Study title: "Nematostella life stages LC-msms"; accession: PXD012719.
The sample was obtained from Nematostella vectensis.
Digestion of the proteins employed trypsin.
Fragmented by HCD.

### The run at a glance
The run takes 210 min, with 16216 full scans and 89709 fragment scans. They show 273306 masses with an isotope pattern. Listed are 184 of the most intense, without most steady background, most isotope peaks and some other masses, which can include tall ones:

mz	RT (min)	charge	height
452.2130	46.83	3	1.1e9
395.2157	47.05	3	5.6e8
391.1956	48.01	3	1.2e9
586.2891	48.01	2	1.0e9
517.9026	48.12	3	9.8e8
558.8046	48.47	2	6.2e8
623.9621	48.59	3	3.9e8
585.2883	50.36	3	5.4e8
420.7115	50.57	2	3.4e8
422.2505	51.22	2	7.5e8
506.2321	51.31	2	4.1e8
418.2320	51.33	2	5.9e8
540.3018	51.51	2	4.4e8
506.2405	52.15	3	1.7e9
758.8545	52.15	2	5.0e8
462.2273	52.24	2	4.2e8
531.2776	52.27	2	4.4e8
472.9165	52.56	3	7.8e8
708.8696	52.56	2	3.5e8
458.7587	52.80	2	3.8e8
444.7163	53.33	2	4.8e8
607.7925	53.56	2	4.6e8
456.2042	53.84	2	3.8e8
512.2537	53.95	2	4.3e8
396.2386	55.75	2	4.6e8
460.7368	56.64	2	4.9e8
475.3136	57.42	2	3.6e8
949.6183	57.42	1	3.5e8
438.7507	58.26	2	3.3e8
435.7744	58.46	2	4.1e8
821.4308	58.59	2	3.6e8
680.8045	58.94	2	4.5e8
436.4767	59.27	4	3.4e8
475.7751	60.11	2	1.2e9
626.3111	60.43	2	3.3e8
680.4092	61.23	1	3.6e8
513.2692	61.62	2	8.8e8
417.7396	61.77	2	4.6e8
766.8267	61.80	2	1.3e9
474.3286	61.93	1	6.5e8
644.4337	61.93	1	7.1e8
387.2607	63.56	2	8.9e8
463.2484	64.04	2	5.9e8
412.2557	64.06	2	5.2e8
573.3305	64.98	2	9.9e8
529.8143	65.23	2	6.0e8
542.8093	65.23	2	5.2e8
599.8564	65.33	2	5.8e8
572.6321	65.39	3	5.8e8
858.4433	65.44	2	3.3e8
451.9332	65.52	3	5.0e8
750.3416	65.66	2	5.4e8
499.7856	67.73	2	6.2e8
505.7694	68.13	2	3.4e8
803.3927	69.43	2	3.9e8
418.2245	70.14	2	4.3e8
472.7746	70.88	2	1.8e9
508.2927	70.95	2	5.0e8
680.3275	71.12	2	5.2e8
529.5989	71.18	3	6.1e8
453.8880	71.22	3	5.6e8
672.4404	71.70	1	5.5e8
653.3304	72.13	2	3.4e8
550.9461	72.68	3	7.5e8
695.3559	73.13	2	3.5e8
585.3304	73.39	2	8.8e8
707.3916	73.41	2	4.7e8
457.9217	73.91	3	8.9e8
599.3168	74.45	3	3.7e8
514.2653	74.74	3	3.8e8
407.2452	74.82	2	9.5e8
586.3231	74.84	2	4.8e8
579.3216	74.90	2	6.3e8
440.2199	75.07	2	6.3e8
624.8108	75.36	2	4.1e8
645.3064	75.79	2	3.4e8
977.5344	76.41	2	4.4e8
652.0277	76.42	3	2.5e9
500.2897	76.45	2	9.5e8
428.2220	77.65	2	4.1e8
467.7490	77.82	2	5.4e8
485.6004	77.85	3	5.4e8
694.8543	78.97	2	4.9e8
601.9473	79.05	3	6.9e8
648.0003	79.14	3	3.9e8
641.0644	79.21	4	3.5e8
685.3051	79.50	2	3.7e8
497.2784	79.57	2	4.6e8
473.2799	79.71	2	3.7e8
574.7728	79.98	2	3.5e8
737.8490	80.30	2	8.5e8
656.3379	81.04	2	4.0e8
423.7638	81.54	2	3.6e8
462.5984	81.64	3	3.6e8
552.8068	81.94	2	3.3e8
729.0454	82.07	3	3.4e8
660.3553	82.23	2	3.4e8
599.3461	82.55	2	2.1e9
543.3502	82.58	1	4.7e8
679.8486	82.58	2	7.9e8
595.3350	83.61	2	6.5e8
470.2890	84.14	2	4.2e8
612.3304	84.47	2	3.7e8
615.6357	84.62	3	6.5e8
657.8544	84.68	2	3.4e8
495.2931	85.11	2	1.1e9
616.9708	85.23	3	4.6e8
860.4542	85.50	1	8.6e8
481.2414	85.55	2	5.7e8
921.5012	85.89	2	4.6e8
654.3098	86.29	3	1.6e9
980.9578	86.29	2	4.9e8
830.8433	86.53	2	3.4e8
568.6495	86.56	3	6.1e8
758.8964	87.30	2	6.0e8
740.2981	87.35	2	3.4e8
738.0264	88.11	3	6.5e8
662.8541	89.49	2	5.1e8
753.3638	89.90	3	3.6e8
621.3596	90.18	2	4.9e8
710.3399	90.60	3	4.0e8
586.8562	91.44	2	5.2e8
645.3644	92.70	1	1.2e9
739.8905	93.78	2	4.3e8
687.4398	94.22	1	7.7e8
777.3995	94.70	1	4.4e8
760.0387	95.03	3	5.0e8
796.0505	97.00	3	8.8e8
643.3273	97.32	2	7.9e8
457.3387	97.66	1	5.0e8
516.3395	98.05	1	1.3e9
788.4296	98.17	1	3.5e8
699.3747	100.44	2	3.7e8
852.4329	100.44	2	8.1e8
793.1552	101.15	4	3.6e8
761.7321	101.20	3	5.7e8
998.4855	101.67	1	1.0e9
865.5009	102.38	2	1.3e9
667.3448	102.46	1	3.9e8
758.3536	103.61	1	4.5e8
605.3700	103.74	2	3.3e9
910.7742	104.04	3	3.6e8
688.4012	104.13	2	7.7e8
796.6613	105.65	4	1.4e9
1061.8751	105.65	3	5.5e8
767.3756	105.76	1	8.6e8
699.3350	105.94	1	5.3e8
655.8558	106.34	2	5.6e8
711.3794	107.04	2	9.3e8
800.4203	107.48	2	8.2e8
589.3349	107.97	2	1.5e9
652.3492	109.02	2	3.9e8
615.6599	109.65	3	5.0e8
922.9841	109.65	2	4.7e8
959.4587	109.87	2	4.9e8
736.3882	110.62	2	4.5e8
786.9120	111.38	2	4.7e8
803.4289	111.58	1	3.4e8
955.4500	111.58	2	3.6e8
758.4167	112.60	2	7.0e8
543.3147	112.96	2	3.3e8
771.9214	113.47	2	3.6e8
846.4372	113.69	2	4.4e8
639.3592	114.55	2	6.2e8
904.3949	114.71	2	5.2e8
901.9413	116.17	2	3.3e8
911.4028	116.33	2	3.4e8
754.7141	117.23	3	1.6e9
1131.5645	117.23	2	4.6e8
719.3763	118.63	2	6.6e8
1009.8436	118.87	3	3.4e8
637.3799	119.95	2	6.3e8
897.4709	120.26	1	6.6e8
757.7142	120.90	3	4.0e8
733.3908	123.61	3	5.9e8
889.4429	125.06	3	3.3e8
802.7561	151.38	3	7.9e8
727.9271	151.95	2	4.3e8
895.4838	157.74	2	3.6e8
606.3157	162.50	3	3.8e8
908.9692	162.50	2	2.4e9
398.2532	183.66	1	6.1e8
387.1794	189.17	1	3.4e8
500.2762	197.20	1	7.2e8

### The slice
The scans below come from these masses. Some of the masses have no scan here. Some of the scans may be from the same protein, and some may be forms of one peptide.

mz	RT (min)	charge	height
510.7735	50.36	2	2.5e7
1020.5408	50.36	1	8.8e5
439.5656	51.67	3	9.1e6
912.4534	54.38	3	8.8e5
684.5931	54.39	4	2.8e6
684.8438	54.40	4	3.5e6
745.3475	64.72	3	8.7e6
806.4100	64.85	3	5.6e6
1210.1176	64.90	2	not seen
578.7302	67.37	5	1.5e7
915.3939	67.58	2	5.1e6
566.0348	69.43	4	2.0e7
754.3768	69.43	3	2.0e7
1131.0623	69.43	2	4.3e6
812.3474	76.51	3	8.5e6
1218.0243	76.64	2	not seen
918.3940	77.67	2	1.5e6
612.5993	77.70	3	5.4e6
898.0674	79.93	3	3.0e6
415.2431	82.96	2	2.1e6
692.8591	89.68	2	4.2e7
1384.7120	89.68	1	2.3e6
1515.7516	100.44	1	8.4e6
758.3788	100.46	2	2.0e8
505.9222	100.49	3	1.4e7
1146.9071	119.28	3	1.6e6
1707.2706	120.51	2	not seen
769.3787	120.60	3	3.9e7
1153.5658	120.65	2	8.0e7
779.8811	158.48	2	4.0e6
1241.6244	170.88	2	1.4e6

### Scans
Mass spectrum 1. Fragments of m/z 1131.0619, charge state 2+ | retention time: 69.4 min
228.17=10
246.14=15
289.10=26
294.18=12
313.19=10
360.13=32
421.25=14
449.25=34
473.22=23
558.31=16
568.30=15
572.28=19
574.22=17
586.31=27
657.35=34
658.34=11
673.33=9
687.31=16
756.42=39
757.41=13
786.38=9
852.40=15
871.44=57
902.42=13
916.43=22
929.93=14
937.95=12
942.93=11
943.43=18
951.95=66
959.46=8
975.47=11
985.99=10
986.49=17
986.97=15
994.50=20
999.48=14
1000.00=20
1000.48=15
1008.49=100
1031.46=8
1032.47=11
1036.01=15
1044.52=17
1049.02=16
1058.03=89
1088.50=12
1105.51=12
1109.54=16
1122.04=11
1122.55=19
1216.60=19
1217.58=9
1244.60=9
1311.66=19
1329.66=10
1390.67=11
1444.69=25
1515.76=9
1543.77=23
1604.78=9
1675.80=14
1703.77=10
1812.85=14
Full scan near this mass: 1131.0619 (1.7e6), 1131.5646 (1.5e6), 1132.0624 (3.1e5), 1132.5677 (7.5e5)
Rank 1: TPLHHAVDC(cam)GKIDVC(cam)QALVQ
Estimated confidence: 99%
From: Myotrophin (NEMVEDRAFT_v1g242297, A7S233)
Identified fragments: 246.14 = y2, 289.10 = int. C(cam)Q, 294.18 = b3-H2O, 313.19 = int. QAL, 360.13 = int. C(cam)QA, 421.25 = a4, 449.25 = b4, 473.22 = int. C(cam)QAL, 558.31 = y5, 568.30 = b5-H2O, 586.31 = b5, 657.35 = b6, 756.42 = b7, 852.40 = b15++, 871.44 = b8, 916.43 = b16++, 942.93 = b17-H2O++, 943.43 = b17-NH3++, 951.95 = b17++, 975.47 = y17++, 999.48 = b18-H2O++, 1000.00 = b18-NH3++, 1008.49 = b18++, 1031.46 = b9, 1049.02 = b19-H2O++, 1058.03 = b19++, 1088.50 = b10, 1122.04 = precursor-H2O++, 1122.55 = precursor-NH3++, 1216.60 = b11, 1311.66 = b12-H2O, 1329.66 = b12, 1390.67 = y12, 1444.69 = b13, 1543.77 = b14, 1604.78 = y14, 1675.80 = y15, 1703.77 = b15, 1812.85 = y16

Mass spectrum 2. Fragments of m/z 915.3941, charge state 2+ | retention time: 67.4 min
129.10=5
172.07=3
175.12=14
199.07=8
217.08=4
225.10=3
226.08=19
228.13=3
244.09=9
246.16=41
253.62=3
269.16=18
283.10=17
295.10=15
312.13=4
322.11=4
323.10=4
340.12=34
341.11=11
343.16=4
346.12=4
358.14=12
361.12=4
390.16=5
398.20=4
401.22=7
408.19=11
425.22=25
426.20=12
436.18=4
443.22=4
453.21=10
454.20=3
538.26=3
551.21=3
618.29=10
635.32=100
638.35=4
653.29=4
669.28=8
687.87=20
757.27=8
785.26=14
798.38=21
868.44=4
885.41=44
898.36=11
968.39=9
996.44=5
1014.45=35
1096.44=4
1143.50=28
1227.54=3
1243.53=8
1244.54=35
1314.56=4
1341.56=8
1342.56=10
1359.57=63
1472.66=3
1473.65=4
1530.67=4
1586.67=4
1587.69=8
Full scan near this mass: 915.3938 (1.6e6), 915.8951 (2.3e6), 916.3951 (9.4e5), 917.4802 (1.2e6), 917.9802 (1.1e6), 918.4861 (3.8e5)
Rank 1: ENGGIDTEESYPYEAR
Estimated confidence: 99%
From: Cathepsin L (NEMVEDRAFT_v1g190019, A7SHX1)
Identified fragments: 172.07 = int. NG, 175.12 = y1, 199.07 = int. DT-H2O, 217.08 = int. DT, 226.08 = b2-H2O, 228.13 = int. GGI, 244.09 = b2, 246.16 = y2, 283.10 = b3-H2O, 340.12 = b4-H2O, 341.11 = b4-NH3, 343.16 = int. GGID, 346.12 = int. DTE, 358.14 = b4, 390.16 = int. PYE, 453.21 = b5-H2O, 454.20 = b5-NH3, 538.26 = y4, 618.29 = y5-NH3, 635.32 = y5, 669.28 = b7-H2O, 798.38 = y6, 885.41 = y7, 996.44 = y8-H2O, 1014.45 = y8, 1143.50 = y9, 1244.54 = y10, 1341.56 = y11-H2O, 1342.56 = y11-H2O 13C, 1359.57 = y11, 1472.66 = y12, 1473.65 = y12 13C

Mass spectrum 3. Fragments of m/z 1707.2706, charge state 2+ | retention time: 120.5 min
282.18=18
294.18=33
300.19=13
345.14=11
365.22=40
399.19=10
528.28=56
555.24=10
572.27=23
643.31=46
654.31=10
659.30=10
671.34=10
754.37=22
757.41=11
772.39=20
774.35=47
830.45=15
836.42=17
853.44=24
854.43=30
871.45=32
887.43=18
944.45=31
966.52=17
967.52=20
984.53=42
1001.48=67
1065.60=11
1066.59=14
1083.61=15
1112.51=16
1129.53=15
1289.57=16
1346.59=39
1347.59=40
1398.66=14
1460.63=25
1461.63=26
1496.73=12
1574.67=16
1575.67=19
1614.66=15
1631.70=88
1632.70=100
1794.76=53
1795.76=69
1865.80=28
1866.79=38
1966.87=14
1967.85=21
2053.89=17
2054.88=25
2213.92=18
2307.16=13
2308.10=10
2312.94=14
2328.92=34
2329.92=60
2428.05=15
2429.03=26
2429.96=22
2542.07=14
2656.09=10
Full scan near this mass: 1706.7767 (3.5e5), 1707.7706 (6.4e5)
Rank 1: LVSLSEQNLVDC(cam)STAYGNNGC(cam)QGGLMDYAFK at M+2
Estimated confidence: 98%
From: Cathepsin L (NEMVEDRAFT_v1g190019, A7SHX1)
Identified fragments: 282.18 = b3-H2O, 294.18 = y2, 300.19 = b3, 345.14 = int. SEQ, 365.22 = y3, 528.28 = y4, 643.31 = y5, 757.41 = b7, 774.35 = y6, 853.44 = b8-H2O, 854.43 = b8-NH3, 871.45 = b8, 887.43 = y7, 944.45 = y8, 966.52 = b9-H2O, 967.52 = b9-H2O 13C, 984.53 = b9, 1001.48 = y9, 1065.60 = b10-H2O, 1083.61 = b10, 1112.51 = y10-NH3, 1129.53 = y10, 1289.57 = y11, 1346.59 = y12, 1347.59 = y12 13C, 1460.63 = y13, 1461.63 = y13 13C, 1574.67 = y14, 1575.67 = y14 13C, 1614.66 = y15-NH3, 1631.70 = y15, 1632.70 = y15 13C, 1794.76 = y16, 1795.76 = y16 13C, 1865.80 = y17, 1866.79 = y17 13C, 2053.89 = y19, 2054.88 = y19 13C, 2213.92 = y20, 2328.92 = y21, 2329.92 = y21 13C

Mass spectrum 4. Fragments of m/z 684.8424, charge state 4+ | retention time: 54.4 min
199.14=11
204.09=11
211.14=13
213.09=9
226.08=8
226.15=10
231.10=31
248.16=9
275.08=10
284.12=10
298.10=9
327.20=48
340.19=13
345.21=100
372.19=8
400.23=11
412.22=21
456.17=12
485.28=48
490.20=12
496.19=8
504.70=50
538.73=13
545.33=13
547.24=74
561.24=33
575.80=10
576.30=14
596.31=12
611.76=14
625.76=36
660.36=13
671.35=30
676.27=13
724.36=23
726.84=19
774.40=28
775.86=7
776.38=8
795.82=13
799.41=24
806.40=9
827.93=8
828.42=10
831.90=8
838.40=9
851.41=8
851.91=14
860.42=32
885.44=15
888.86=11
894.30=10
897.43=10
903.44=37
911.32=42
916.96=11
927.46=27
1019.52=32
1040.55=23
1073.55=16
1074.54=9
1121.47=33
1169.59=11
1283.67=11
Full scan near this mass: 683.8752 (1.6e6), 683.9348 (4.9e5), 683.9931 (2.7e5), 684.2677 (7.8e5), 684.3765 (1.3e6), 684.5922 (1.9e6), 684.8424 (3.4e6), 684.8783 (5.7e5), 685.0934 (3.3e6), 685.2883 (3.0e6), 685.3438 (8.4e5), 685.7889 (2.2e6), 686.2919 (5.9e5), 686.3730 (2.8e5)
Rank 1: KPGEPSQNQDGGKEPIGIENDSIPTK at M+1
Estimated confidence: 99%
From: Polyadenylate-binding protein-interacting protein 1 (NEMVEDRAFT_v1g241323, A7RXB2)
Identified fragments: 211.14 = int. PI, 226.15 = b2, 248.16 = y2, 284.12 = int. PGE, 327.20 = y3-H2O, 340.19 = int. EPI, 345.21 = y3, 372.19 = int. GGKE, 412.22 = b4, 545.33 = y5, 596.31 = b6, 660.36 = y6, 724.36 = b7, 726.84 = b14++, 774.40 = y7, 827.93 = y16++, 831.90 = b16++, 838.40 = b8, 851.41 = b17-H2O++, 851.91 = b17-NH3++, 860.42 = b17++, 885.44 = y17++, 903.44 = y8, 916.96 = b18++, 1073.55 = y10, 1121.47 = b11-NH3, 1169.59 = y11-NH3, 1283.67 = y12

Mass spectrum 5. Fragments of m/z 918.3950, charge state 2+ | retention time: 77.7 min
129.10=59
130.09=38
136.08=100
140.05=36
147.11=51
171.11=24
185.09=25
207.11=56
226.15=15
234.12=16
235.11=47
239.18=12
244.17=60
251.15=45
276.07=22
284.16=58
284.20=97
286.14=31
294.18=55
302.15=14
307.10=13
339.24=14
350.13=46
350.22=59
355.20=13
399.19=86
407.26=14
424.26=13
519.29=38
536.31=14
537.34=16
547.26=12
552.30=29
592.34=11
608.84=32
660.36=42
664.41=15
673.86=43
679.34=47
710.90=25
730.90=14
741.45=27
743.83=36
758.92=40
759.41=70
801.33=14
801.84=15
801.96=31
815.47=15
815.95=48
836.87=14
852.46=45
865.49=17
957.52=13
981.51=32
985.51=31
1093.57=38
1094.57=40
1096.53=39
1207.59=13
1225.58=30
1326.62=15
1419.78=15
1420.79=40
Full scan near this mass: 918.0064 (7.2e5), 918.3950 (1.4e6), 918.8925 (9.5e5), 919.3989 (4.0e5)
Rank 1: YADC(cam)TEDEGMKELFK
Estimated confidence: 99%
From: Myotrophin (NEMVEDRAFT_v1g242297, A7S233)
Identified fragments: 129.10 = y1-H2O, 130.09 = y1-NH3, 136.08 = Y immonium, 147.11 = y1, 207.11 = a2, 235.11 = b2, 294.18 = y2, 350.13 = b3, 407.26 = y3, 536.31 = y4, 664.41 = y5, 743.83 = y12++, 801.33 = y13++, 801.84 = y13++ 13C, 836.87 = y14++, 852.46 = y7, 981.51 = y8, 1096.53 = y9, 1225.58 = y10, 1326.62 = y11

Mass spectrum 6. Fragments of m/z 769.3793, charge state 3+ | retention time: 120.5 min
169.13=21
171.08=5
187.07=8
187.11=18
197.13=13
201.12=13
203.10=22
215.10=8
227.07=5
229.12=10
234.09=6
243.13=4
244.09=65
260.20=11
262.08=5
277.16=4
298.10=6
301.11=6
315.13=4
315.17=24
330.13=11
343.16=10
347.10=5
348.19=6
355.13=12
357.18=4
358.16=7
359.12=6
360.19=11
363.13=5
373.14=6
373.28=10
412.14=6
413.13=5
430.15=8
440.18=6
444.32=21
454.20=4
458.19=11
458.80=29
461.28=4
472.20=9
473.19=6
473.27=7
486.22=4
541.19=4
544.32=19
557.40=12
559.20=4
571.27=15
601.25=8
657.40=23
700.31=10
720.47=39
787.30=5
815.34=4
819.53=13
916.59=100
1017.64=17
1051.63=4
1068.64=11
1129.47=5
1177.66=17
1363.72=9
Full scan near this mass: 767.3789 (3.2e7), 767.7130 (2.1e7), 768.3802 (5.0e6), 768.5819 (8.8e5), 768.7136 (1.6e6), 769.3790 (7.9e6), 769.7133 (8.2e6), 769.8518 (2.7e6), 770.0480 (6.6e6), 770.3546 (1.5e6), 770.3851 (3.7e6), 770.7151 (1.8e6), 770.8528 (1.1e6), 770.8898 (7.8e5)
Rank 1: GADVDLEDQGEC(cam)TPVYIALLK
Estimated confidence: 99%
From: Myotrophin (NEMVEDRAFT_v1g242297, A7S233)
Identified fragments: 169.13 = int. PV-CO, 187.07 = int. AD, 187.11 = int. DV-CO, 197.13 = int. PV, 201.12 = int. DL-CO, 215.10 = int. DV, 229.12 = int. DL, 234.09 = int. C(cam)T-CO, 243.13 = int. LE, 244.09 = b3, 260.20 = y2, 262.08 = int. C(cam)T, 277.16 = int. YI, 301.11 = int. DQG, 315.13 = int. QGE, 315.17 = a4, 330.13 = int. DVD, 343.16 = b4, 347.10 = int. GEC(cam), 348.19 = int. YIA, 355.13 = int. EDQ-H2O, 358.16 = int. DLE, 360.19 = int. PVY, 373.14 = int. EDQ, 373.28 = y3, 440.18 = b5-H2O, 444.32 = y4, 458.19 = b5, 458.80 = y8++, 473.19 = int. DLED, 473.27 = int. PVYI, 486.22 = int. LEDQ, 544.32 = int. PVYIA, 557.40 = y5, 571.27 = b6, 657.40 = int. PVYIAL, 700.31 = b7, 720.47 = y6, 815.34 = b8, 819.53 = y7, 916.59 = y8, 1017.64 = y9, 1129.47 = b11, 1177.66 = y10, 1363.72 = y12

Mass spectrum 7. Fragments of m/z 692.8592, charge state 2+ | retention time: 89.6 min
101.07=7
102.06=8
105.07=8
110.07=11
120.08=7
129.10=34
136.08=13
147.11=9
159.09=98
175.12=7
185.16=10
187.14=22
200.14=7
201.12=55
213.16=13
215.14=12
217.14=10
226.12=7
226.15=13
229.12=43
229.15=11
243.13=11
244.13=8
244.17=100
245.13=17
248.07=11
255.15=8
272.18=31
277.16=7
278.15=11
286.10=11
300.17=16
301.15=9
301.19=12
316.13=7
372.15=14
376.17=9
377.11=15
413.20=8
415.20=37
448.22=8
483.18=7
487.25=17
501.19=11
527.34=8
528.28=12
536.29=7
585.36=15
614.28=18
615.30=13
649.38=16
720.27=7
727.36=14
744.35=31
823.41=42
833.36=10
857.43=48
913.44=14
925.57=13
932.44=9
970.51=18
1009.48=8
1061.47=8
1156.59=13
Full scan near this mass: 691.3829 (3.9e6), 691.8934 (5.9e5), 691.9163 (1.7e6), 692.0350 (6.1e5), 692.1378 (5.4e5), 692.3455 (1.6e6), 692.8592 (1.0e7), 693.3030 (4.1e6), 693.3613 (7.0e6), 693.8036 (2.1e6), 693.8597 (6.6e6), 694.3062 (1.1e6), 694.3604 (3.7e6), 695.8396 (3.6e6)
Rank 1: VEWLLEQGADPK
Estimated confidence: 99%
From: Myotrophin (NEMVEDRAFT_v1g242297, A7S233)
Identified fragments: 101.07 = Q immonium, 102.06 = E immonium, 129.10 = y1-H2O, 147.11 = y1, 159.09 = W immonium, 201.12 = a2, 215.14 = int. LE-CO, 226.15 = y2-H2O, 229.12 = b2, 243.13 = int. LE, 244.17 = y2, 272.18 = int. WL-CO, 300.17 = int. WL, 316.13 = int. EW, 372.15 = int. QGAD, 413.20 = y4-NH3, 415.20 = b3, 487.25 = y5, 528.28 = b4, 615.30 = y6, 744.35 = y7, 857.43 = y8, 970.51 = y9, 1156.59 = y10

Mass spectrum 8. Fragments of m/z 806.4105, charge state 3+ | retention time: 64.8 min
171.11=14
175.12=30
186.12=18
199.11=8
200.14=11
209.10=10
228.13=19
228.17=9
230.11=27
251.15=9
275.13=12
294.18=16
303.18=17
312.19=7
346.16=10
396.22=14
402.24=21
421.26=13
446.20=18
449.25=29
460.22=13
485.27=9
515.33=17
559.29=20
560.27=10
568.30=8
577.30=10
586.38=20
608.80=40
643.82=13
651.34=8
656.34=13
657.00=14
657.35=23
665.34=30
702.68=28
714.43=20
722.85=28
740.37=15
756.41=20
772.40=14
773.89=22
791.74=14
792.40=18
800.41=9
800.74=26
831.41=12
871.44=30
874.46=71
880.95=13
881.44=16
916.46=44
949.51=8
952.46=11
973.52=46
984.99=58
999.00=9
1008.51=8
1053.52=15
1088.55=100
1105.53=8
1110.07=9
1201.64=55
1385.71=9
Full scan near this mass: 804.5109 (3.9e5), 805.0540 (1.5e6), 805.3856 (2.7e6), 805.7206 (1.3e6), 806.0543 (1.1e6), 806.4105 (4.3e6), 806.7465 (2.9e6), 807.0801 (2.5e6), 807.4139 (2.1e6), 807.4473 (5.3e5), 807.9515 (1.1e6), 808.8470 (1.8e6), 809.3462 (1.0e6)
Against scan 1, this peptide measures about 156.10 Da heavier. The peaks in common include scan 1's b4, b6, b7 and b8. Shifted by that mass, divided by the ion's charge: that scan's y2 to 402.24 (y3 here), y5 to 714.43 (y6 here), y17++ to 1053.52 (y18++ here).
Rank 1: TPLHHAVDC(cam)GKIDVC(cam)QALVQR
Estimated confidence: 99%
From: Myotrophin (NEMVEDRAFT_v1g242297, A7S233)
Identified fragments: 171.11 = a2, 175.12 = y1, 186.12 = int. GK, 199.11 = b2, 200.14 = int. VQ-CO, 209.10 = int. HA, 228.13 = int. VQ, 251.15 = int. LH, 275.13 = int. HH, 294.18 = b3-H2O, 303.18 = y2, 312.19 = b3, 402.24 = y3, 421.26 = a4, 449.25 = b4, 515.33 = y4, 568.30 = b5-H2O, 608.80 = b11++, 656.34 = b12-H2O++, 657.35 = b6, 665.34 = b12++, 702.68 = y18+++, 714.43 = y6, 722.85 = b13++, 740.37 = y19+++, 756.41 = b7, 773.89 = y13++, 800.41 = precursor-H2O+++, 800.74 = precursor-NH3+++, 831.41 = y14++, 871.44 = b8, 874.46 = y7, 880.95 = y15++, 881.44 = y15++ 13C, 916.46 = y16++, 973.52 = y8, 984.99 = y17++, 1053.52 = y18++, 1088.55 = y9, 1110.07 = y19++, 1201.64 = y10

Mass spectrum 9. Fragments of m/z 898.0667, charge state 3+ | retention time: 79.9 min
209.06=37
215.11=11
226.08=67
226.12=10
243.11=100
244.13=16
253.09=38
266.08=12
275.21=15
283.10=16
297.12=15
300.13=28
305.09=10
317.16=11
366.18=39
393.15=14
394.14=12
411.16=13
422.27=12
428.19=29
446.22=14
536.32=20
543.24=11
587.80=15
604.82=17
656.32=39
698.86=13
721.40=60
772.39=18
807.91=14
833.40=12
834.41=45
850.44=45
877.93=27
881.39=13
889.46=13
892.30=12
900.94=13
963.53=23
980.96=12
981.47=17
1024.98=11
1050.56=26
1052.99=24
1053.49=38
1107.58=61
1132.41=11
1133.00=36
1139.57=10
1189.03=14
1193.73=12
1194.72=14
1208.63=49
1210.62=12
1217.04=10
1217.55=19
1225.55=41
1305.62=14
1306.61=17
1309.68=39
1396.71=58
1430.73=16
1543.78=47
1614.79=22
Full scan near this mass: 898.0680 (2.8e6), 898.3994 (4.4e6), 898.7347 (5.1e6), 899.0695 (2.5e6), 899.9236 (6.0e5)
Rank 1: NQGQC(cam)GSC(cam)WAFSTTGSLEGQNFKK
Estimated confidence: 99%
From: Cathepsin L (NEMVEDRAFT_v1g190019, A7SHX1)
Identified fragments: 215.11 = a2, 226.08 = b2-NH3, 243.11 = b2, 275.21 = y2, 283.10 = b3-NH3, 300.13 = b3, 305.09 = int. C(cam)GS, 411.16 = b4-NH3, 422.27 = y3, 428.19 = b4, 536.32 = y4, 604.82 = y11++, 698.86 = y13++, 721.40 = y6, 772.39 = y14++, 807.91 = y15++, 850.44 = y7, 892.30 = b8, 900.94 = y16++, 963.53 = y8, 980.96 = y17++, 981.47 = y17++ 13C, 1050.56 = y9, 1052.99 = y19++, 1053.49 = y19++ 13C, 1107.58 = y10, 1132.41 = b10-NH3, 1133.00 = y20++, 1208.63 = y11, 1217.04 = y22-NH3++, 1217.55 = y22-NH3++ 13C, 1225.55 = y22++, 1309.68 = y12, 1396.71 = y13, 1543.78 = y14, 1614.79 = y15

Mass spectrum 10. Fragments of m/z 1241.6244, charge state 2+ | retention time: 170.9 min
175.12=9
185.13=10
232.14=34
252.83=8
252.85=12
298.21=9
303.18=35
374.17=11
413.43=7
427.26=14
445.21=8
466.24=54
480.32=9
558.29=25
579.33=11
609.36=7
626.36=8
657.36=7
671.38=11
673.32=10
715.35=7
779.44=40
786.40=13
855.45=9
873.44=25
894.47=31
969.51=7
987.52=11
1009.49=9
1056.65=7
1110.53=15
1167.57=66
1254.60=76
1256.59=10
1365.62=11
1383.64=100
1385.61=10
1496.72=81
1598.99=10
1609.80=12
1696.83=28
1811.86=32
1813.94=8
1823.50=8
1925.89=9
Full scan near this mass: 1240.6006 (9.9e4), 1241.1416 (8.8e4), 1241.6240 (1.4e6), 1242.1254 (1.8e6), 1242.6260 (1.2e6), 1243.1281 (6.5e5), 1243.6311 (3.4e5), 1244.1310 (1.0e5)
Rank 1: ALLEMLDSLIESGTDDSLLYAGR
Estimated confidence: 99%
From: Polyadenylate-binding protein-interacting protein 1 (NEMVEDRAFT_v1g241323, A7RXB2)
Identified fragments: 175.12 = y1, 185.13 = b2, 232.14 = y2, 298.21 = b3, 303.18 = y3, 374.17 = int. LEM, 427.26 = b4, 466.24 = y4, 558.29 = b5, 579.33 = y5, 671.38 = b6, 779.44 = y7, 786.40 = b7, 873.44 = b8, 894.47 = y8, 1009.49 = y9, 1110.53 = y10, 1167.57 = y11, 1254.60 = y12, 1365.62 = y13-H2O, 1383.64 = y13, 1496.72 = y14, 1609.80 = y15, 1696.83 = y16, 1811.86 = y17

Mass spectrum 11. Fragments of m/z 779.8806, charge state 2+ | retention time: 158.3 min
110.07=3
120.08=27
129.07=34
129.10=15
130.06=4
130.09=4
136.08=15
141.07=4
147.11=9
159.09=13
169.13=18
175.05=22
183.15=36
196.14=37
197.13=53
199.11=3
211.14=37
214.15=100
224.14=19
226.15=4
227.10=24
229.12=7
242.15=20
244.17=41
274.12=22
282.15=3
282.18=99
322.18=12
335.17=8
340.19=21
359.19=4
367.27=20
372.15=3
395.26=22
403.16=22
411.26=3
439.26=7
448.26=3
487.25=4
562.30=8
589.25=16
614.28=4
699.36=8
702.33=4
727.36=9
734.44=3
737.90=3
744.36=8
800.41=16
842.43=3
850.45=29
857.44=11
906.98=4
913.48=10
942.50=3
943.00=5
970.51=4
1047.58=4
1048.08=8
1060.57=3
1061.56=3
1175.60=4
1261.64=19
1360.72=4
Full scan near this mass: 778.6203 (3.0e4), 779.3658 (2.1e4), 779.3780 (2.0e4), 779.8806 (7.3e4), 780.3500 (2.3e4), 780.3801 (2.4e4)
Relative to scan 7, this peptide measures about 174.04 Da heavier. Recurring here: that scan's y1, y2, y5, y7 and y8. Shifted by that mass: scan 7's b2 to 403.16 (b3 here), b3 to 589.25 (b4 here), b4 to 702.33 (b5 here).
Rank 1: (carb)-MVEWLLEQGADPK
Estimated confidence: 90%
From: Myotrophin (NEMVEDRAFT_v1g242297, A7S233)
Identified fragments: 129.10 = y1-H2O, 130.09 = y1-NH3, 147.11 = y1, 159.09 = W immonium, 175.05 = b1, 226.15 = y2-H2O, 244.17 = y2, 274.12 = b2, 359.19 = y3, 403.16 = b3, 487.25 = y5, 589.25 = b4, 702.33 = b5, 744.36 = y7, 857.44 = y8

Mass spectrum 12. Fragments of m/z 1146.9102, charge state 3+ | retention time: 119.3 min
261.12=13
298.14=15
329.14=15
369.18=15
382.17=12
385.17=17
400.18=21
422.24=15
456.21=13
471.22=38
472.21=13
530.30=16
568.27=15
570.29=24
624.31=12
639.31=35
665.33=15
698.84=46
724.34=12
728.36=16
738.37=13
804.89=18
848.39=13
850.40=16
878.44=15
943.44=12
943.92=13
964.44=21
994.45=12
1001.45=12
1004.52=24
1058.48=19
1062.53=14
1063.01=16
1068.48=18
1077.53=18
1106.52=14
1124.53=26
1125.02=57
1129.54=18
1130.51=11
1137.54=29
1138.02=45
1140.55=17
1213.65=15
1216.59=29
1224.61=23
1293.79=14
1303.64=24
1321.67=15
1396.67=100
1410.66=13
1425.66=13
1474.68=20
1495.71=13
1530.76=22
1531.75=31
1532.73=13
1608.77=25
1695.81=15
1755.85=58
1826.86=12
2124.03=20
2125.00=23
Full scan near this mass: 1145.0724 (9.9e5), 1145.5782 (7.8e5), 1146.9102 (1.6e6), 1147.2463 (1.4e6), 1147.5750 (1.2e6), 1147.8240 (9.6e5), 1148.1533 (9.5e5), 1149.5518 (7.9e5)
Rank 1: GAEAAAVSVATSVLSPEAAPYVPGIQNYHYYNK at M+1
Estimated confidence: 90%
From: Polyadenylate-binding protein-interacting protein 1 (NEMVEDRAFT_v1g241323, A7RXB2)
Identified fragments: 298.14 = int. PEA, 329.14 = b4, 369.18 = int. PEAA, 382.17 = b5-H2O, 385.17 = int. SPEA, 400.18 = b5, 471.22 = b6, 570.29 = b7, 639.31 = b8-H2O, 698.84 = y11++, 724.34 = y5, 738.37 = b9-H2O, 878.44 = y14++, 1001.45 = y7, 1062.53 = y18++, 1140.55 = precursor-H2O+++, 1396.67 = y11, 1495.71 = y12, 1755.85 = y14, 1826.86 = y15, 2124.03 = y18

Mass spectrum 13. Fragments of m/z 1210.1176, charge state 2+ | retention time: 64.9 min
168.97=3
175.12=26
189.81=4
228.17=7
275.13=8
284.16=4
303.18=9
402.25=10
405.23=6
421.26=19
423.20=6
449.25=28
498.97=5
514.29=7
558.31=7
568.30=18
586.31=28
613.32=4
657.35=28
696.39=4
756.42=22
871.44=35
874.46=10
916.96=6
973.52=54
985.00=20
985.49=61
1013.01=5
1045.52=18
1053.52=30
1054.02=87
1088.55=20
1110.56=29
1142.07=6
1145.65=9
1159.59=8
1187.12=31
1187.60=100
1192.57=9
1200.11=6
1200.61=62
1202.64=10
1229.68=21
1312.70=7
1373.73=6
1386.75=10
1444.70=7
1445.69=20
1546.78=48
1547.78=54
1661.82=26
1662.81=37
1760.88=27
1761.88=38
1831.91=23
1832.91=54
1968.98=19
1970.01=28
Rank 1: TPLHHAVDC(cam)GKIDVC(cam)QALVQR at M+2
Estimated confidence: 99%
From: Myotrophin (NEMVEDRAFT_v1g242297, A7S233)
Identified fragments: 175.12 = y1, 275.13 = int. HH, 303.18 = y2, 402.25 = y3, 421.26 = a4, 423.20 = int. HAVD, 449.25 = b4, 558.31 = a5, 568.30 = b5-H2O, 586.31 = b5, 657.35 = b6, 756.42 = b7, 871.44 = b8, 874.46 = y7, 973.52 = y8, 985.00 = y17++, 985.49 = y17++ 13C, 1053.52 = y18++, 1054.02 = y18++ 13C, 1088.55 = y9, 1200.11 = precursor-H2O++, 1200.61 = precursor-NH3++, 1312.70 = y11-NH3, 1386.75 = y12, 1444.70 = b13, 1546.78 = y13, 1547.78 = y13 13C, 1661.82 = y14, 1760.88 = y15, 1761.88 = y15 13C, 1831.91 = y16, 1832.91 = y16 13C, 1968.98 = y17

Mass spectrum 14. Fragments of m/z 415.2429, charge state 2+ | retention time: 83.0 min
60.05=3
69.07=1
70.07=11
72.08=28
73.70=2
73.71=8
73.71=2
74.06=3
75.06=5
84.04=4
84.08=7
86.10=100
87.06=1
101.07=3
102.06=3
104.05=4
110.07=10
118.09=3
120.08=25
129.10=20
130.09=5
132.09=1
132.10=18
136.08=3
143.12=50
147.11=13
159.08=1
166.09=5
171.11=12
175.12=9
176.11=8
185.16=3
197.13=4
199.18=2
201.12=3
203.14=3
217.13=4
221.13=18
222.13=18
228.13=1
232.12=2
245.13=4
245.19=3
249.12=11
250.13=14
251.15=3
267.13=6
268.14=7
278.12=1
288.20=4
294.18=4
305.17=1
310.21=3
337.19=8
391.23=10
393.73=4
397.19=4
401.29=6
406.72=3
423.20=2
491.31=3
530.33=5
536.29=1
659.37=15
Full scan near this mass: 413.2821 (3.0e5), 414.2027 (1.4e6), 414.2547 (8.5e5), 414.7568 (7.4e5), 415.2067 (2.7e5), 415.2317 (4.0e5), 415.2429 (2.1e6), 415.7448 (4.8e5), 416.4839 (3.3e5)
Rank 1: VAEEILR
Estimated confidence: 65%
From: Uncharacterized protein (NEMVEDRAFT_v1g241999, A7S0J4), if the peptide is right
Identified fragments: 72.08 = V immonium, 84.04 = E-H2O immonium, 86.10 = L/I immonium, 102.06 = E immonium, 143.12 = a2, 171.11 = b2, 175.12 = y1, 288.20 = y2, 401.29 = y3, 530.33 = y4, 659.37 = y5

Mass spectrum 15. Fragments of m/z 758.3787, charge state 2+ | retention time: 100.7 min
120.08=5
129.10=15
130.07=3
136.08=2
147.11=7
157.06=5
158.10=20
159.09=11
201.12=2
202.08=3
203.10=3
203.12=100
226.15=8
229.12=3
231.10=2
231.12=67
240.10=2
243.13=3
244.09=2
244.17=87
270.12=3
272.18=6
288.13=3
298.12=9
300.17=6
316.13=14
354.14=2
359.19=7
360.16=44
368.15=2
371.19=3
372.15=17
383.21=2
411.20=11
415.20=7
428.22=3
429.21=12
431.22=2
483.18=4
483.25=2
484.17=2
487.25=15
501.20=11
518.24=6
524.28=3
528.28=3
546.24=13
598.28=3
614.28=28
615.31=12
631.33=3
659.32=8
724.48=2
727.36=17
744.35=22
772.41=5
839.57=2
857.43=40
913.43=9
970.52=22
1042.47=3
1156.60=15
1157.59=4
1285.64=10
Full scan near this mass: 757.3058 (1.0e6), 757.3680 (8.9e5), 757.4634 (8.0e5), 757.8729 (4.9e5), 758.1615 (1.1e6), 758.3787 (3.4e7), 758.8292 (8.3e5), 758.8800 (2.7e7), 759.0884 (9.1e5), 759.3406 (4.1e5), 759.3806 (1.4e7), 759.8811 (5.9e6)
Compared with scan 11, this peptide measures about 43.00 Da lighter. Recurring here: that scan's y1, y2, y3, y5, y7 and y8. Shifted by that mass: that scan's b2 to 231.12, b3 to 360.16, b4 to 546.24, b5 to 659.32.
Rank 1: MVEWLLEQGADPK
Estimated confidence: 99%
From: Myotrophin (NEMVEDRAFT_v1g242297, A7S233)
Identified fragments: 129.10 = y1-H2O, 147.11 = y1, 159.09 = W immonium, 201.12 = int. VE-CO, 203.12 = a2, 226.15 = y2-H2O, 229.12 = int. VE, 231.12 = b2, 243.13 = int. LE, 244.09 = int. GAD, 244.17 = y2, 272.18 = int. WL-CO, 288.13 = int. EW-CO, 298.12 = int. EW-H2O, 300.17 = int. WL, 316.13 = int. EW, 359.19 = y3, 360.16 = b3, 371.19 = int. LEQ, 372.15 = int. QGAD, 411.20 = int. EWL-H2O, 415.20 = int. VEW, 429.21 = int. EWL, 487.25 = y5, 518.24 = a4, 528.28 = int. VEWL, 546.24 = b4, 598.28 = y6-NH3, 615.31 = y6, 631.33 = a5, 659.32 = b5, 744.35 = y7, 772.41 = b6, 857.43 = y8, 970.52 = y9, 1156.60 = y10, 1285.64 = y11

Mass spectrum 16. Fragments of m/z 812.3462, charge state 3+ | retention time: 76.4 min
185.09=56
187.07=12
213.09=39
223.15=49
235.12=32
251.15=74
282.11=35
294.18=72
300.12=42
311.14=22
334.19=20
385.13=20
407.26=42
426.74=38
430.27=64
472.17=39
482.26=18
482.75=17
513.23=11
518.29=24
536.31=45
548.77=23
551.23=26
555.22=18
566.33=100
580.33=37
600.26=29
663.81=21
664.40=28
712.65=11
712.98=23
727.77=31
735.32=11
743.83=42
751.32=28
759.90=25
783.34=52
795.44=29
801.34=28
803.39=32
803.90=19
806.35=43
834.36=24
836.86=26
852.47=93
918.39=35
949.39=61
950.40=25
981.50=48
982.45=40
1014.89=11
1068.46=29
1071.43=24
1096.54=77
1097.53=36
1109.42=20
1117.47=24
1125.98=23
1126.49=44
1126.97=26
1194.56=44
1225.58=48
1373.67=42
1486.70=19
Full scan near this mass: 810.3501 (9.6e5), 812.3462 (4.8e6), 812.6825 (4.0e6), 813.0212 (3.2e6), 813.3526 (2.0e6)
Against scan 5, the neutral mass is about 599.24 Da heavier. Recurring here: that scan's y5, y7, y8, y9, y10, y12++, y13++ and y14++. Moved by the same mass: that scan's b2 to 834.36 (b8 here), b3 to 949.39 (b9 here).
Rank 1: SPDGDKYADC(cam)TEDEGMKELFK
Estimated confidence: 90%
From: Myotrophin (NEMVEDRAFT_v1g242297, A7S233)
Identified fragments: 185.09 = b2, 187.07 = int. AD, 213.09 = int. PD, 282.11 = b3-H2O, 294.18 = y2, 300.12 = b3, 385.13 = int. PDGD, 407.26 = y3, 426.74 = y7++, 472.17 = b5, 482.26 = y8-H2O++, 482.75 = y8-NH3++, 513.23 = int. PDGDK, 518.29 = y4-H2O, 536.31 = y4, 548.77 = y9++, 555.22 = b10++, 600.26 = b6, 663.81 = y11++, 664.40 = y5, 712.65 = y18+++, 712.98 = y18+++ 13C, 727.77 = b13++, 735.32 = y12-NH3++, 743.83 = y12++, 783.34 = y20+++, 795.44 = y6, 801.34 = y13++, 806.35 = precursor-H2O+++, 834.36 = b8, 836.86 = y14++, 852.47 = y7, 918.39 = y15++, 949.39 = b9, 981.50 = y8, 982.45 = y16++, 1014.89 = b18++, 1068.46 = y18++, 1071.43 = b19++, 1096.54 = y9, 1109.42 = b10, 1117.47 = y19-NH3++, 1125.98 = y19++, 1126.49 = y19++ 13C, 1225.58 = y10

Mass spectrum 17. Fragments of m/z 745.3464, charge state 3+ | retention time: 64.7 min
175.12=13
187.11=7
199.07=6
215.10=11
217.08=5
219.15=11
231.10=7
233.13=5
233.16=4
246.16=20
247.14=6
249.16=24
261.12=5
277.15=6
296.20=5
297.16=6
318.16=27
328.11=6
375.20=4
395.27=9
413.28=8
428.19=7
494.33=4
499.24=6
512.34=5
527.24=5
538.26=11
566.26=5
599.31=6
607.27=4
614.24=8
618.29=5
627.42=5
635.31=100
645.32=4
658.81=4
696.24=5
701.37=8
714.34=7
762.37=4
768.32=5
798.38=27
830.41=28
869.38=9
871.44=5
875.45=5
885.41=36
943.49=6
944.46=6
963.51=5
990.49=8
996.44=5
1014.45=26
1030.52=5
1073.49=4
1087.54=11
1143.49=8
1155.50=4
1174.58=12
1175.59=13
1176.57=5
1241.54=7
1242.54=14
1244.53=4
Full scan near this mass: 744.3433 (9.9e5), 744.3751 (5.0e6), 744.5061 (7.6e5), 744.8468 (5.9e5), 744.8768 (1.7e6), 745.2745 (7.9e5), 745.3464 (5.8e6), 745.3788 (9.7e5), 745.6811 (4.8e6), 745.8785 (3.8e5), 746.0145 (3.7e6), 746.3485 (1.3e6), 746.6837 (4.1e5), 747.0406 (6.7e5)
Relative to scan 2, the neutral mass is about 404.24 Da heavier. Shared peaks include that scan's y2, y4, y5, y6, y7, y8, y9 and y10. Shifted by that mass: that scan's b4 to 762.37 (b7 here).
Rank 1: YIKENGGIDTEESYPYEAR
Estimated confidence: 99%
From: Cathepsin L (NEMVEDRAFT_v1g190019, A7SHX1)
Identified fragments: 175.12 = y1, 199.07 = int. DT-H2O, 217.08 = int. DT, 231.10 = int. TE, 246.16 = y2, 249.16 = a2, 261.12 = y4-NH3++, 277.15 = b2, 318.16 = y5++, 375.20 = y3, 538.26 = y4, 618.29 = y5-NH3, 635.31 = y5, 762.37 = b7, 798.38 = y6, 875.45 = b8, 885.41 = y7, 990.49 = b9, 996.44 = y8-H2O, 1014.45 = y8, 1143.49 = y9, 1244.53 = y10

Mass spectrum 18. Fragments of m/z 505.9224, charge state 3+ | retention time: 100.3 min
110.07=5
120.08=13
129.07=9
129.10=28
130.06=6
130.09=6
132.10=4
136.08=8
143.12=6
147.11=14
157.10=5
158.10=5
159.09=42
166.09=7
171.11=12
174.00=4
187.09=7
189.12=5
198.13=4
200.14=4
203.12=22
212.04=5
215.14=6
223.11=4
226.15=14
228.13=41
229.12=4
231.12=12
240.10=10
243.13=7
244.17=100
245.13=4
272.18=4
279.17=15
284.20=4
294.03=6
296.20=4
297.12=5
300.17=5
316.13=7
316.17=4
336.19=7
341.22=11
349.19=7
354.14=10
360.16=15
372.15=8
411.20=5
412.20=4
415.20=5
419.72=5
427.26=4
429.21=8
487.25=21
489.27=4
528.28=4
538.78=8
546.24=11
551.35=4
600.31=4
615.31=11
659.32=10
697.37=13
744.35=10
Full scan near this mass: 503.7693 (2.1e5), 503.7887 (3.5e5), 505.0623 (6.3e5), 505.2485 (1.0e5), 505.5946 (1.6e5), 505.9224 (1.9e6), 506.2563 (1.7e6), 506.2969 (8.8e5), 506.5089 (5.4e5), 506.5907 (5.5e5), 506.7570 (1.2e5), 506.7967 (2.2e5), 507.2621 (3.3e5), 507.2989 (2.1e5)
Same neutral mass as scan 15, at another charge and at about the same time. Recurring here: scan 15's b3, b4, b5, y1, y2, y5, y6 and y7.
Rank 1: MVEWLLEQGADPK
Estimated confidence: 99%
From: Myotrophin (NEMVEDRAFT_v1g242297, A7S233)
Identified fragments: 129.07 = int. GA, 129.10 = y1-H2O, 130.09 = y1-NH3, 147.11 = y1, 159.09 = W immonium, 203.12 = a2, 215.14 = int. LE-CO, 226.15 = y2-H2O, 229.12 = int. VE, 231.12 = b2, 243.13 = int. LE, 244.17 = y2, 272.18 = int. WL-CO, 300.17 = int. WL, 316.13 = int. EW, 360.16 = b3, 372.15 = int. QGAD, 411.20 = int. EWL-H2O, 415.20 = int. VEW, 429.21 = int. EWL, 487.25 = y5, 528.28 = int. VEWL, 546.24 = b4, 615.31 = y6, 659.32 = b5, 744.35 = y7

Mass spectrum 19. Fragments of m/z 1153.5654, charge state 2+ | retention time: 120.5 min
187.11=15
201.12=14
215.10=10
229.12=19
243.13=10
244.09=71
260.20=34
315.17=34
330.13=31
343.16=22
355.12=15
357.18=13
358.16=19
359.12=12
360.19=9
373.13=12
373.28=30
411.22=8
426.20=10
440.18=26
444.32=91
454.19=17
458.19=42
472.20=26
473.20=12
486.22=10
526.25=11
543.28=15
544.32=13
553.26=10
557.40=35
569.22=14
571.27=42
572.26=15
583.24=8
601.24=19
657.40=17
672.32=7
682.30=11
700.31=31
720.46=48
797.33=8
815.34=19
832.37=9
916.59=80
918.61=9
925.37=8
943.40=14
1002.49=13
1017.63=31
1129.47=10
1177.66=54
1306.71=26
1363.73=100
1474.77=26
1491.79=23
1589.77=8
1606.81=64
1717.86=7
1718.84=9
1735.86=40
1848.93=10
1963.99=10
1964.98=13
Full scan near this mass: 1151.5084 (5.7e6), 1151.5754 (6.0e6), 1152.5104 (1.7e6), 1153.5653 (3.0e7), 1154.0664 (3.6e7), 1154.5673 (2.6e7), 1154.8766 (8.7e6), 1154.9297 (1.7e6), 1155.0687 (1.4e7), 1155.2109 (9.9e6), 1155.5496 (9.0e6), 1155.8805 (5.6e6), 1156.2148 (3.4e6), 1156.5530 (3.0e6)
Same neutral mass as scan 6, in a different charge state and at about the same time. The peaks in common include scan 6's y3, y4, y5, y6, y8, y9, y10 and y12.
Rank 1: GADVDLEDQGEC(cam)TPVYIALLK
Estimated confidence: 99%
From: Myotrophin (NEMVEDRAFT_v1g242297, A7S233)
Identified fragments: 187.11 = int. DV-CO, 201.12 = int. DL-CO, 215.10 = int. DV, 229.12 = int. DL, 243.13 = int. LE, 244.09 = b3, 260.20 = y2, 315.17 = a4, 330.13 = int. DVD, 343.16 = b4, 355.12 = int. EDQ-H2O, 358.16 = int. DLE, 360.19 = int. PVY, 373.13 = int. EDQ, 373.28 = y3, 440.18 = b5-H2O, 444.32 = y4, 458.19 = b5, 486.22 = int. LEDQ, 543.28 = a6, 553.26 = b6-H2O, 557.40 = y5, 571.27 = b6, 657.40 = int. PVYIAL, 672.32 = a7, 682.30 = b7-H2O, 700.31 = b7, 720.46 = y6, 797.33 = b8-H2O, 815.34 = b8, 916.59 = y8, 943.40 = b9, 1017.63 = y9, 1129.47 = b11, 1177.66 = y10, 1306.71 = y11, 1363.73 = y12, 1474.77 = y13-NH3, 1491.79 = y13, 1606.81 = y14, 1717.86 = y15-H2O, 1718.84 = y15-NH3, 1735.86 = y15, 1848.93 = y16

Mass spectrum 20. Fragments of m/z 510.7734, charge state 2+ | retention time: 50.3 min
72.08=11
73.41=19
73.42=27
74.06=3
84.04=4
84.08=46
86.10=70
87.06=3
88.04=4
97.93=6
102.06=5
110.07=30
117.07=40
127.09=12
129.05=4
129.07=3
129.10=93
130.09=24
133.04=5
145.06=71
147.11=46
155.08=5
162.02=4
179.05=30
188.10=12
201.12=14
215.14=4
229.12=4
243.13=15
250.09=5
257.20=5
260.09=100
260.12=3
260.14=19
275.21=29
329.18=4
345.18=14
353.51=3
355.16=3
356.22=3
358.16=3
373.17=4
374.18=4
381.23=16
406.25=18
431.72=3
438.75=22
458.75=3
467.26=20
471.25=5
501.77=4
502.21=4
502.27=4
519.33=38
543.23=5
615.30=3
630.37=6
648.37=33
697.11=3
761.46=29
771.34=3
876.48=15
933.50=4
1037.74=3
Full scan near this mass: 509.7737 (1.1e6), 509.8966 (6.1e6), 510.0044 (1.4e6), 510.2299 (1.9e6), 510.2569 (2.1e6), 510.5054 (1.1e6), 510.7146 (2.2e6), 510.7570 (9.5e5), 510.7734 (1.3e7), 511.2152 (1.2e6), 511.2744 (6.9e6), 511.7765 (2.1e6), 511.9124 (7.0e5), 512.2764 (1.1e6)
Rank 1: SGDLELMKK
Estimated confidence: 99%
From: Myotrophin (NEMVEDRAFT_v1g242297, A7S233)
Identified fragments: 84.04 = E-H2O immonium, 84.08 = K-NH3 immonium, 86.10 = L/I immonium, 88.04 = D immonium, 102.06 = E immonium, 117.07 = a2, 129.10 = y1-H2O, 130.09 = y1-NH3, 145.06 = b2, 147.11 = y1, 201.12 = int. DL-CO, 215.14 = int. LE-CO, 229.12 = int. DL, 243.13 = int. LE, 257.20 = y2-H2O, 260.09 = b3, 260.14 = int. MK, 275.21 = y2, 345.18 = a4, 355.16 = b4-H2O, 356.22 = int. LEL, 358.16 = int. DLE, 373.17 = b4, 374.18 = int. ELM, 381.23 = y6++, 406.25 = y3, 438.75 = y7++, 467.26 = y8++, 501.77 = precursor-H2O++, 502.21 = b5, 519.33 = y4, 615.30 = b6, 630.37 = y5-H2O, 648.37 = y5, 761.46 = y6, 876.48 = y7, 933.50 = y8

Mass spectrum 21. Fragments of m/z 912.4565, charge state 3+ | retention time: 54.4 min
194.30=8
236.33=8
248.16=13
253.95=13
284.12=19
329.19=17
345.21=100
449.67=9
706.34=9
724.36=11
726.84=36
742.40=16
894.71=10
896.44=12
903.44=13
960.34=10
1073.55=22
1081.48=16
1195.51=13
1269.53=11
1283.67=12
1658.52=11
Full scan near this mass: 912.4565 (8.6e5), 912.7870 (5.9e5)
Rank 1: KPGEPSQNQDGGKEPIGIENDSIPTK
Estimated confidence: 90%
From: Polyadenylate-binding protein-interacting protein 1 (NEMVEDRAFT_v1g241323, A7RXB2)
Identified fragments: 248.16 = y2, 284.12 = int. PGE, 345.21 = y3, 706.34 = b7-H2O, 724.36 = b7, 726.84 = b14++, 903.44 = y8, 1073.55 = y10, 1081.48 = b10, 1195.51 = b12, 1283.67 = y12

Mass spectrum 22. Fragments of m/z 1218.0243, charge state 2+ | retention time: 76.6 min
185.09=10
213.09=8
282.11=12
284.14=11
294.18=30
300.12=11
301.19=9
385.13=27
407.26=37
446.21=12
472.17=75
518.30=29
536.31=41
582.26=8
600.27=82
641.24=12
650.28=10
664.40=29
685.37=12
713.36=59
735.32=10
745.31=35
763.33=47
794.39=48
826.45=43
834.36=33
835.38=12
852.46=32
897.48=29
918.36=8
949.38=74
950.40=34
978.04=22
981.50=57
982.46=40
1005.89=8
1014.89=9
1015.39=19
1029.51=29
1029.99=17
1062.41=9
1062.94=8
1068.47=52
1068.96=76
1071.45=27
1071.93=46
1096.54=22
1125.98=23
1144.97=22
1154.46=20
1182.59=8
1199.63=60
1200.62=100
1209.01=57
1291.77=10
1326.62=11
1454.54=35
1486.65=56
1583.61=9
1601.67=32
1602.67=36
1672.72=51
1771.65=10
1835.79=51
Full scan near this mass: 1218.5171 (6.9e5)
Same neutral mass as scan 16, at another charge and at about the same time. The peaks in common include scan 16's y4, y5, y7, y8, y9, y16++, y18++ and y19++.
Rank 1: SPDGDKYADC(cam)TEDEGMKELFK
Estimated confidence: 99%
From: Myotrophin (NEMVEDRAFT_v1g242297, A7S233)
Identified fragments: 185.09 = b2, 213.09 = int. PD, 282.11 = b3-H2O, 294.18 = y2, 300.12 = b3, 385.13 = int. PDGD, 407.26 = y3, 446.21 = int. EGMK, 472.17 = b5, 518.30 = y4-H2O, 536.31 = y4, 582.26 = b6-H2O, 600.27 = b6, 664.40 = y5, 735.32 = y12-NH3++, 745.31 = b7-H2O, 763.33 = b7, 834.36 = b8, 852.46 = y7, 949.38 = b9, 981.50 = y8, 982.46 = y16++, 1005.89 = b18-H2O++, 1014.89 = b18++, 1015.39 = b18++ 13C, 1062.41 = b19-H2O++, 1062.94 = b19-NH3++, 1068.47 = y18++, 1071.45 = b19++, 1096.54 = y9, 1125.98 = y19++, 1144.97 = b20++, 1209.01 = precursor-H2O++, 1326.62 = y11, 1454.54 = b13, 1486.65 = y12, 1583.61 = b14, 1601.67 = y13, 1602.67 = y13 13C, 1672.72 = y14, 1771.65 = b16, 1835.79 = y15

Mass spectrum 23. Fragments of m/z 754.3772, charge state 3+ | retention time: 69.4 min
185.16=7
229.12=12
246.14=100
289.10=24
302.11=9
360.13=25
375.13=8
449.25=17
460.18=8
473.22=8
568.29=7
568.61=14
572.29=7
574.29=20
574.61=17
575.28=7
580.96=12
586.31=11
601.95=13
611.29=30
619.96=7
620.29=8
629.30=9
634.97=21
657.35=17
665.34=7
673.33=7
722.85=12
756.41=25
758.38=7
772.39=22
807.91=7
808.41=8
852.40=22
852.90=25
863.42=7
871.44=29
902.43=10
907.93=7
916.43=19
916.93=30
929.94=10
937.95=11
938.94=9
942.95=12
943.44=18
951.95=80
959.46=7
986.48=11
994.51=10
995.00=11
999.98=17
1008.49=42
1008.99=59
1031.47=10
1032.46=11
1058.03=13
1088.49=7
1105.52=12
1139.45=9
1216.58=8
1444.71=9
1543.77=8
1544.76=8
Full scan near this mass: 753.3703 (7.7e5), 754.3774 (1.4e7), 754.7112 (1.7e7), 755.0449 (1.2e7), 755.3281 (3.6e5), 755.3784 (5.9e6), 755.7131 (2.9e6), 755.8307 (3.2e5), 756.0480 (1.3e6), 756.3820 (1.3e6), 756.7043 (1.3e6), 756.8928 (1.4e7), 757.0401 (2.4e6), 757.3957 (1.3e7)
Same neutral mass as scan 1, in a different charge state and at about the same time. Recurring here: that scan's b13, b14, b15++, b16++, b17++, b18++, b19++ and y2.
Rank 1: TPLHHAVDC(cam)GKIDVC(cam)QALVQ
Estimated confidence: 99%
From: Myotrophin (NEMVEDRAFT_v1g242297, A7S233)
Identified fragments: 229.12 = y2-NH3, 246.14 = y2, 289.10 = int. C(cam)Q, 360.13 = int. C(cam)QA, 375.13 = int. VDC(cam), 449.25 = b4, 473.22 = int. C(cam)QAL, 568.29 = b5-H2O, 586.31 = b5, 657.35 = b6, 665.34 = b12++, 722.85 = b13++, 756.41 = b7, 772.39 = b14++, 852.40 = b15++, 852.90 = b15++ 13C, 871.44 = b8, 907.93 = b16-NH3++, 916.43 = b16++, 916.93 = b16++ 13C, 942.95 = b17-H2O++, 943.44 = b17-NH3++, 951.95 = b17++, 999.98 = b18-NH3++, 1008.49 = b18++, 1008.99 = b18++ 13C, 1031.47 = b9, 1058.03 = b19++, 1088.49 = b10, 1216.58 = b11, 1444.71 = b13, 1543.77 = b14, 1544.76 = b14 13C

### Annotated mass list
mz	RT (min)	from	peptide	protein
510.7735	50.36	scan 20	SGDLELMKK	Myotrophin (A7S233)
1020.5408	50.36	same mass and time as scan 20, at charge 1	SGDLELMKK	Myotrophin (A7S233)
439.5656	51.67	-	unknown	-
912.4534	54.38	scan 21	KPGEPSQNQDGGKEPIGIENDSIPTK	Polyadenylate-binding protein-interacting protein 1 (A7RXB2)
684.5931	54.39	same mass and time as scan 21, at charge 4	KPGEPSQNQDGGKEPIGIENDSIPTK	Polyadenylate-binding protein-interacting protein 1 (A7RXB2)
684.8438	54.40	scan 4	KPGEPSQNQDGGKEPIGIENDSIPTK at M+1	Polyadenylate-binding protein-interacting protein 1 (A7RXB2)
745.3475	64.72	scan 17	YIKENGGIDTEESYPYEAR	Cathepsin L (A7SHX1)
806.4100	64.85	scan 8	TPLHHAVDC(cam)GKIDVC(cam)QALVQR	Myotrophin (A7S233)
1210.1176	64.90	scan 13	TPLHHAVDC(cam)GKIDVC(cam)QALVQR at M+2	Myotrophin (A7S233)
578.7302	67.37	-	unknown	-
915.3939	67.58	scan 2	ENGGIDTEESYPYEAR	Cathepsin L (A7SHX1)
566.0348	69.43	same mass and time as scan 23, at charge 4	TPLHHAVDC(cam)GKIDVC(cam)QALVQ	Myotrophin (A7S233)
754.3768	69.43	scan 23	TPLHHAVDC(cam)GKIDVC(cam)QALVQ	Myotrophin (A7S233)
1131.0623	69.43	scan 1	TPLHHAVDC(cam)GKIDVC(cam)QALVQ	Myotrophin (A7S233)
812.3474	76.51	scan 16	SPDGDKYADC(cam)TEDEGMKELFK	Myotrophin (A7S233)
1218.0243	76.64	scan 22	SPDGDKYADC(cam)TEDEGMKELFK	Myotrophin (A7S233)
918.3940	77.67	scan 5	YADC(cam)TEDEGMKELFK	Myotrophin (A7S233)
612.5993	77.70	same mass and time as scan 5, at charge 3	YADC(cam)TEDEGMKELFK	Myotrophin (A7S233)
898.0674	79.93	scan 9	NQGQC(cam)GSC(cam)WAFSTTGSLEGQNFKK	Cathepsin L (A7SHX1)
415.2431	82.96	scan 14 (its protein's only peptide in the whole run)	VAEEILR (uncertain)	Uncharacterized protein (A7S0J4), if the peptide is right (rests on one peptide)
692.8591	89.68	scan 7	VEWLLEQGADPK	Myotrophin (A7S233)
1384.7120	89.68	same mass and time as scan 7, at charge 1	VEWLLEQGADPK	Myotrophin (A7S233)
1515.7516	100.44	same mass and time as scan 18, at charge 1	MVEWLLEQGADPK	Myotrophin (A7S233)
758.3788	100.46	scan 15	MVEWLLEQGADPK	Myotrophin (A7S233)
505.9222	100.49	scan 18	MVEWLLEQGADPK	Myotrophin (A7S233)
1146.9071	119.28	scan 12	GAEAAAVSVATSVLSPEAAPYVPGIQNYHYYNK at M+1	Polyadenylate-binding protein-interacting protein 1 (A7RXB2)
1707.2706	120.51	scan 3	LVSLSEQNLVDC(cam)STAYGNNGC(cam)QGGLMDYAFK at M+2	Cathepsin L (A7SHX1)
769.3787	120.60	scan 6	GADVDLEDQGEC(cam)TPVYIALLK	Myotrophin (A7S233)
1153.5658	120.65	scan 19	GADVDLEDQGEC(cam)TPVYIALLK	Myotrophin (A7S233)
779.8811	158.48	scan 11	(carb)-MVEWLLEQGADPK	Myotrophin (A7S233)
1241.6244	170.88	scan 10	ALLEMLDSLIESGTDDSLLYAGR	Polyadenylate-binding protein-interacting protein 1 (A7RXB2)

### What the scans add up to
- Scans 1, 5, 6, 7, 8, 11, 13, 15, 16, 18, 19, 20, 22 and 23: 8 peptides of Myotrophin (NEMVEDRAFT_v1g242297, A7S233). These scans cover residues 10-18, 36-77, 82-94 and 97-117 of its 121 residues.
- Scans 2, 3, 9 and 17: 4 peptides of Cathepsin L (NEMVEDRAFT_v1g190019, A7SHX1). These scans cover residues 131-154 and 158-207 of its 330 residues.
- Scans 4, 10, 12 and 21: 3 peptides of Polyadenylate-binding protein-interacting protein 1 (NEMVEDRAFT_v1g241323, A7RXB2). These scans cover residues 23-48, 239-261 and 325-357 of its 438 residues.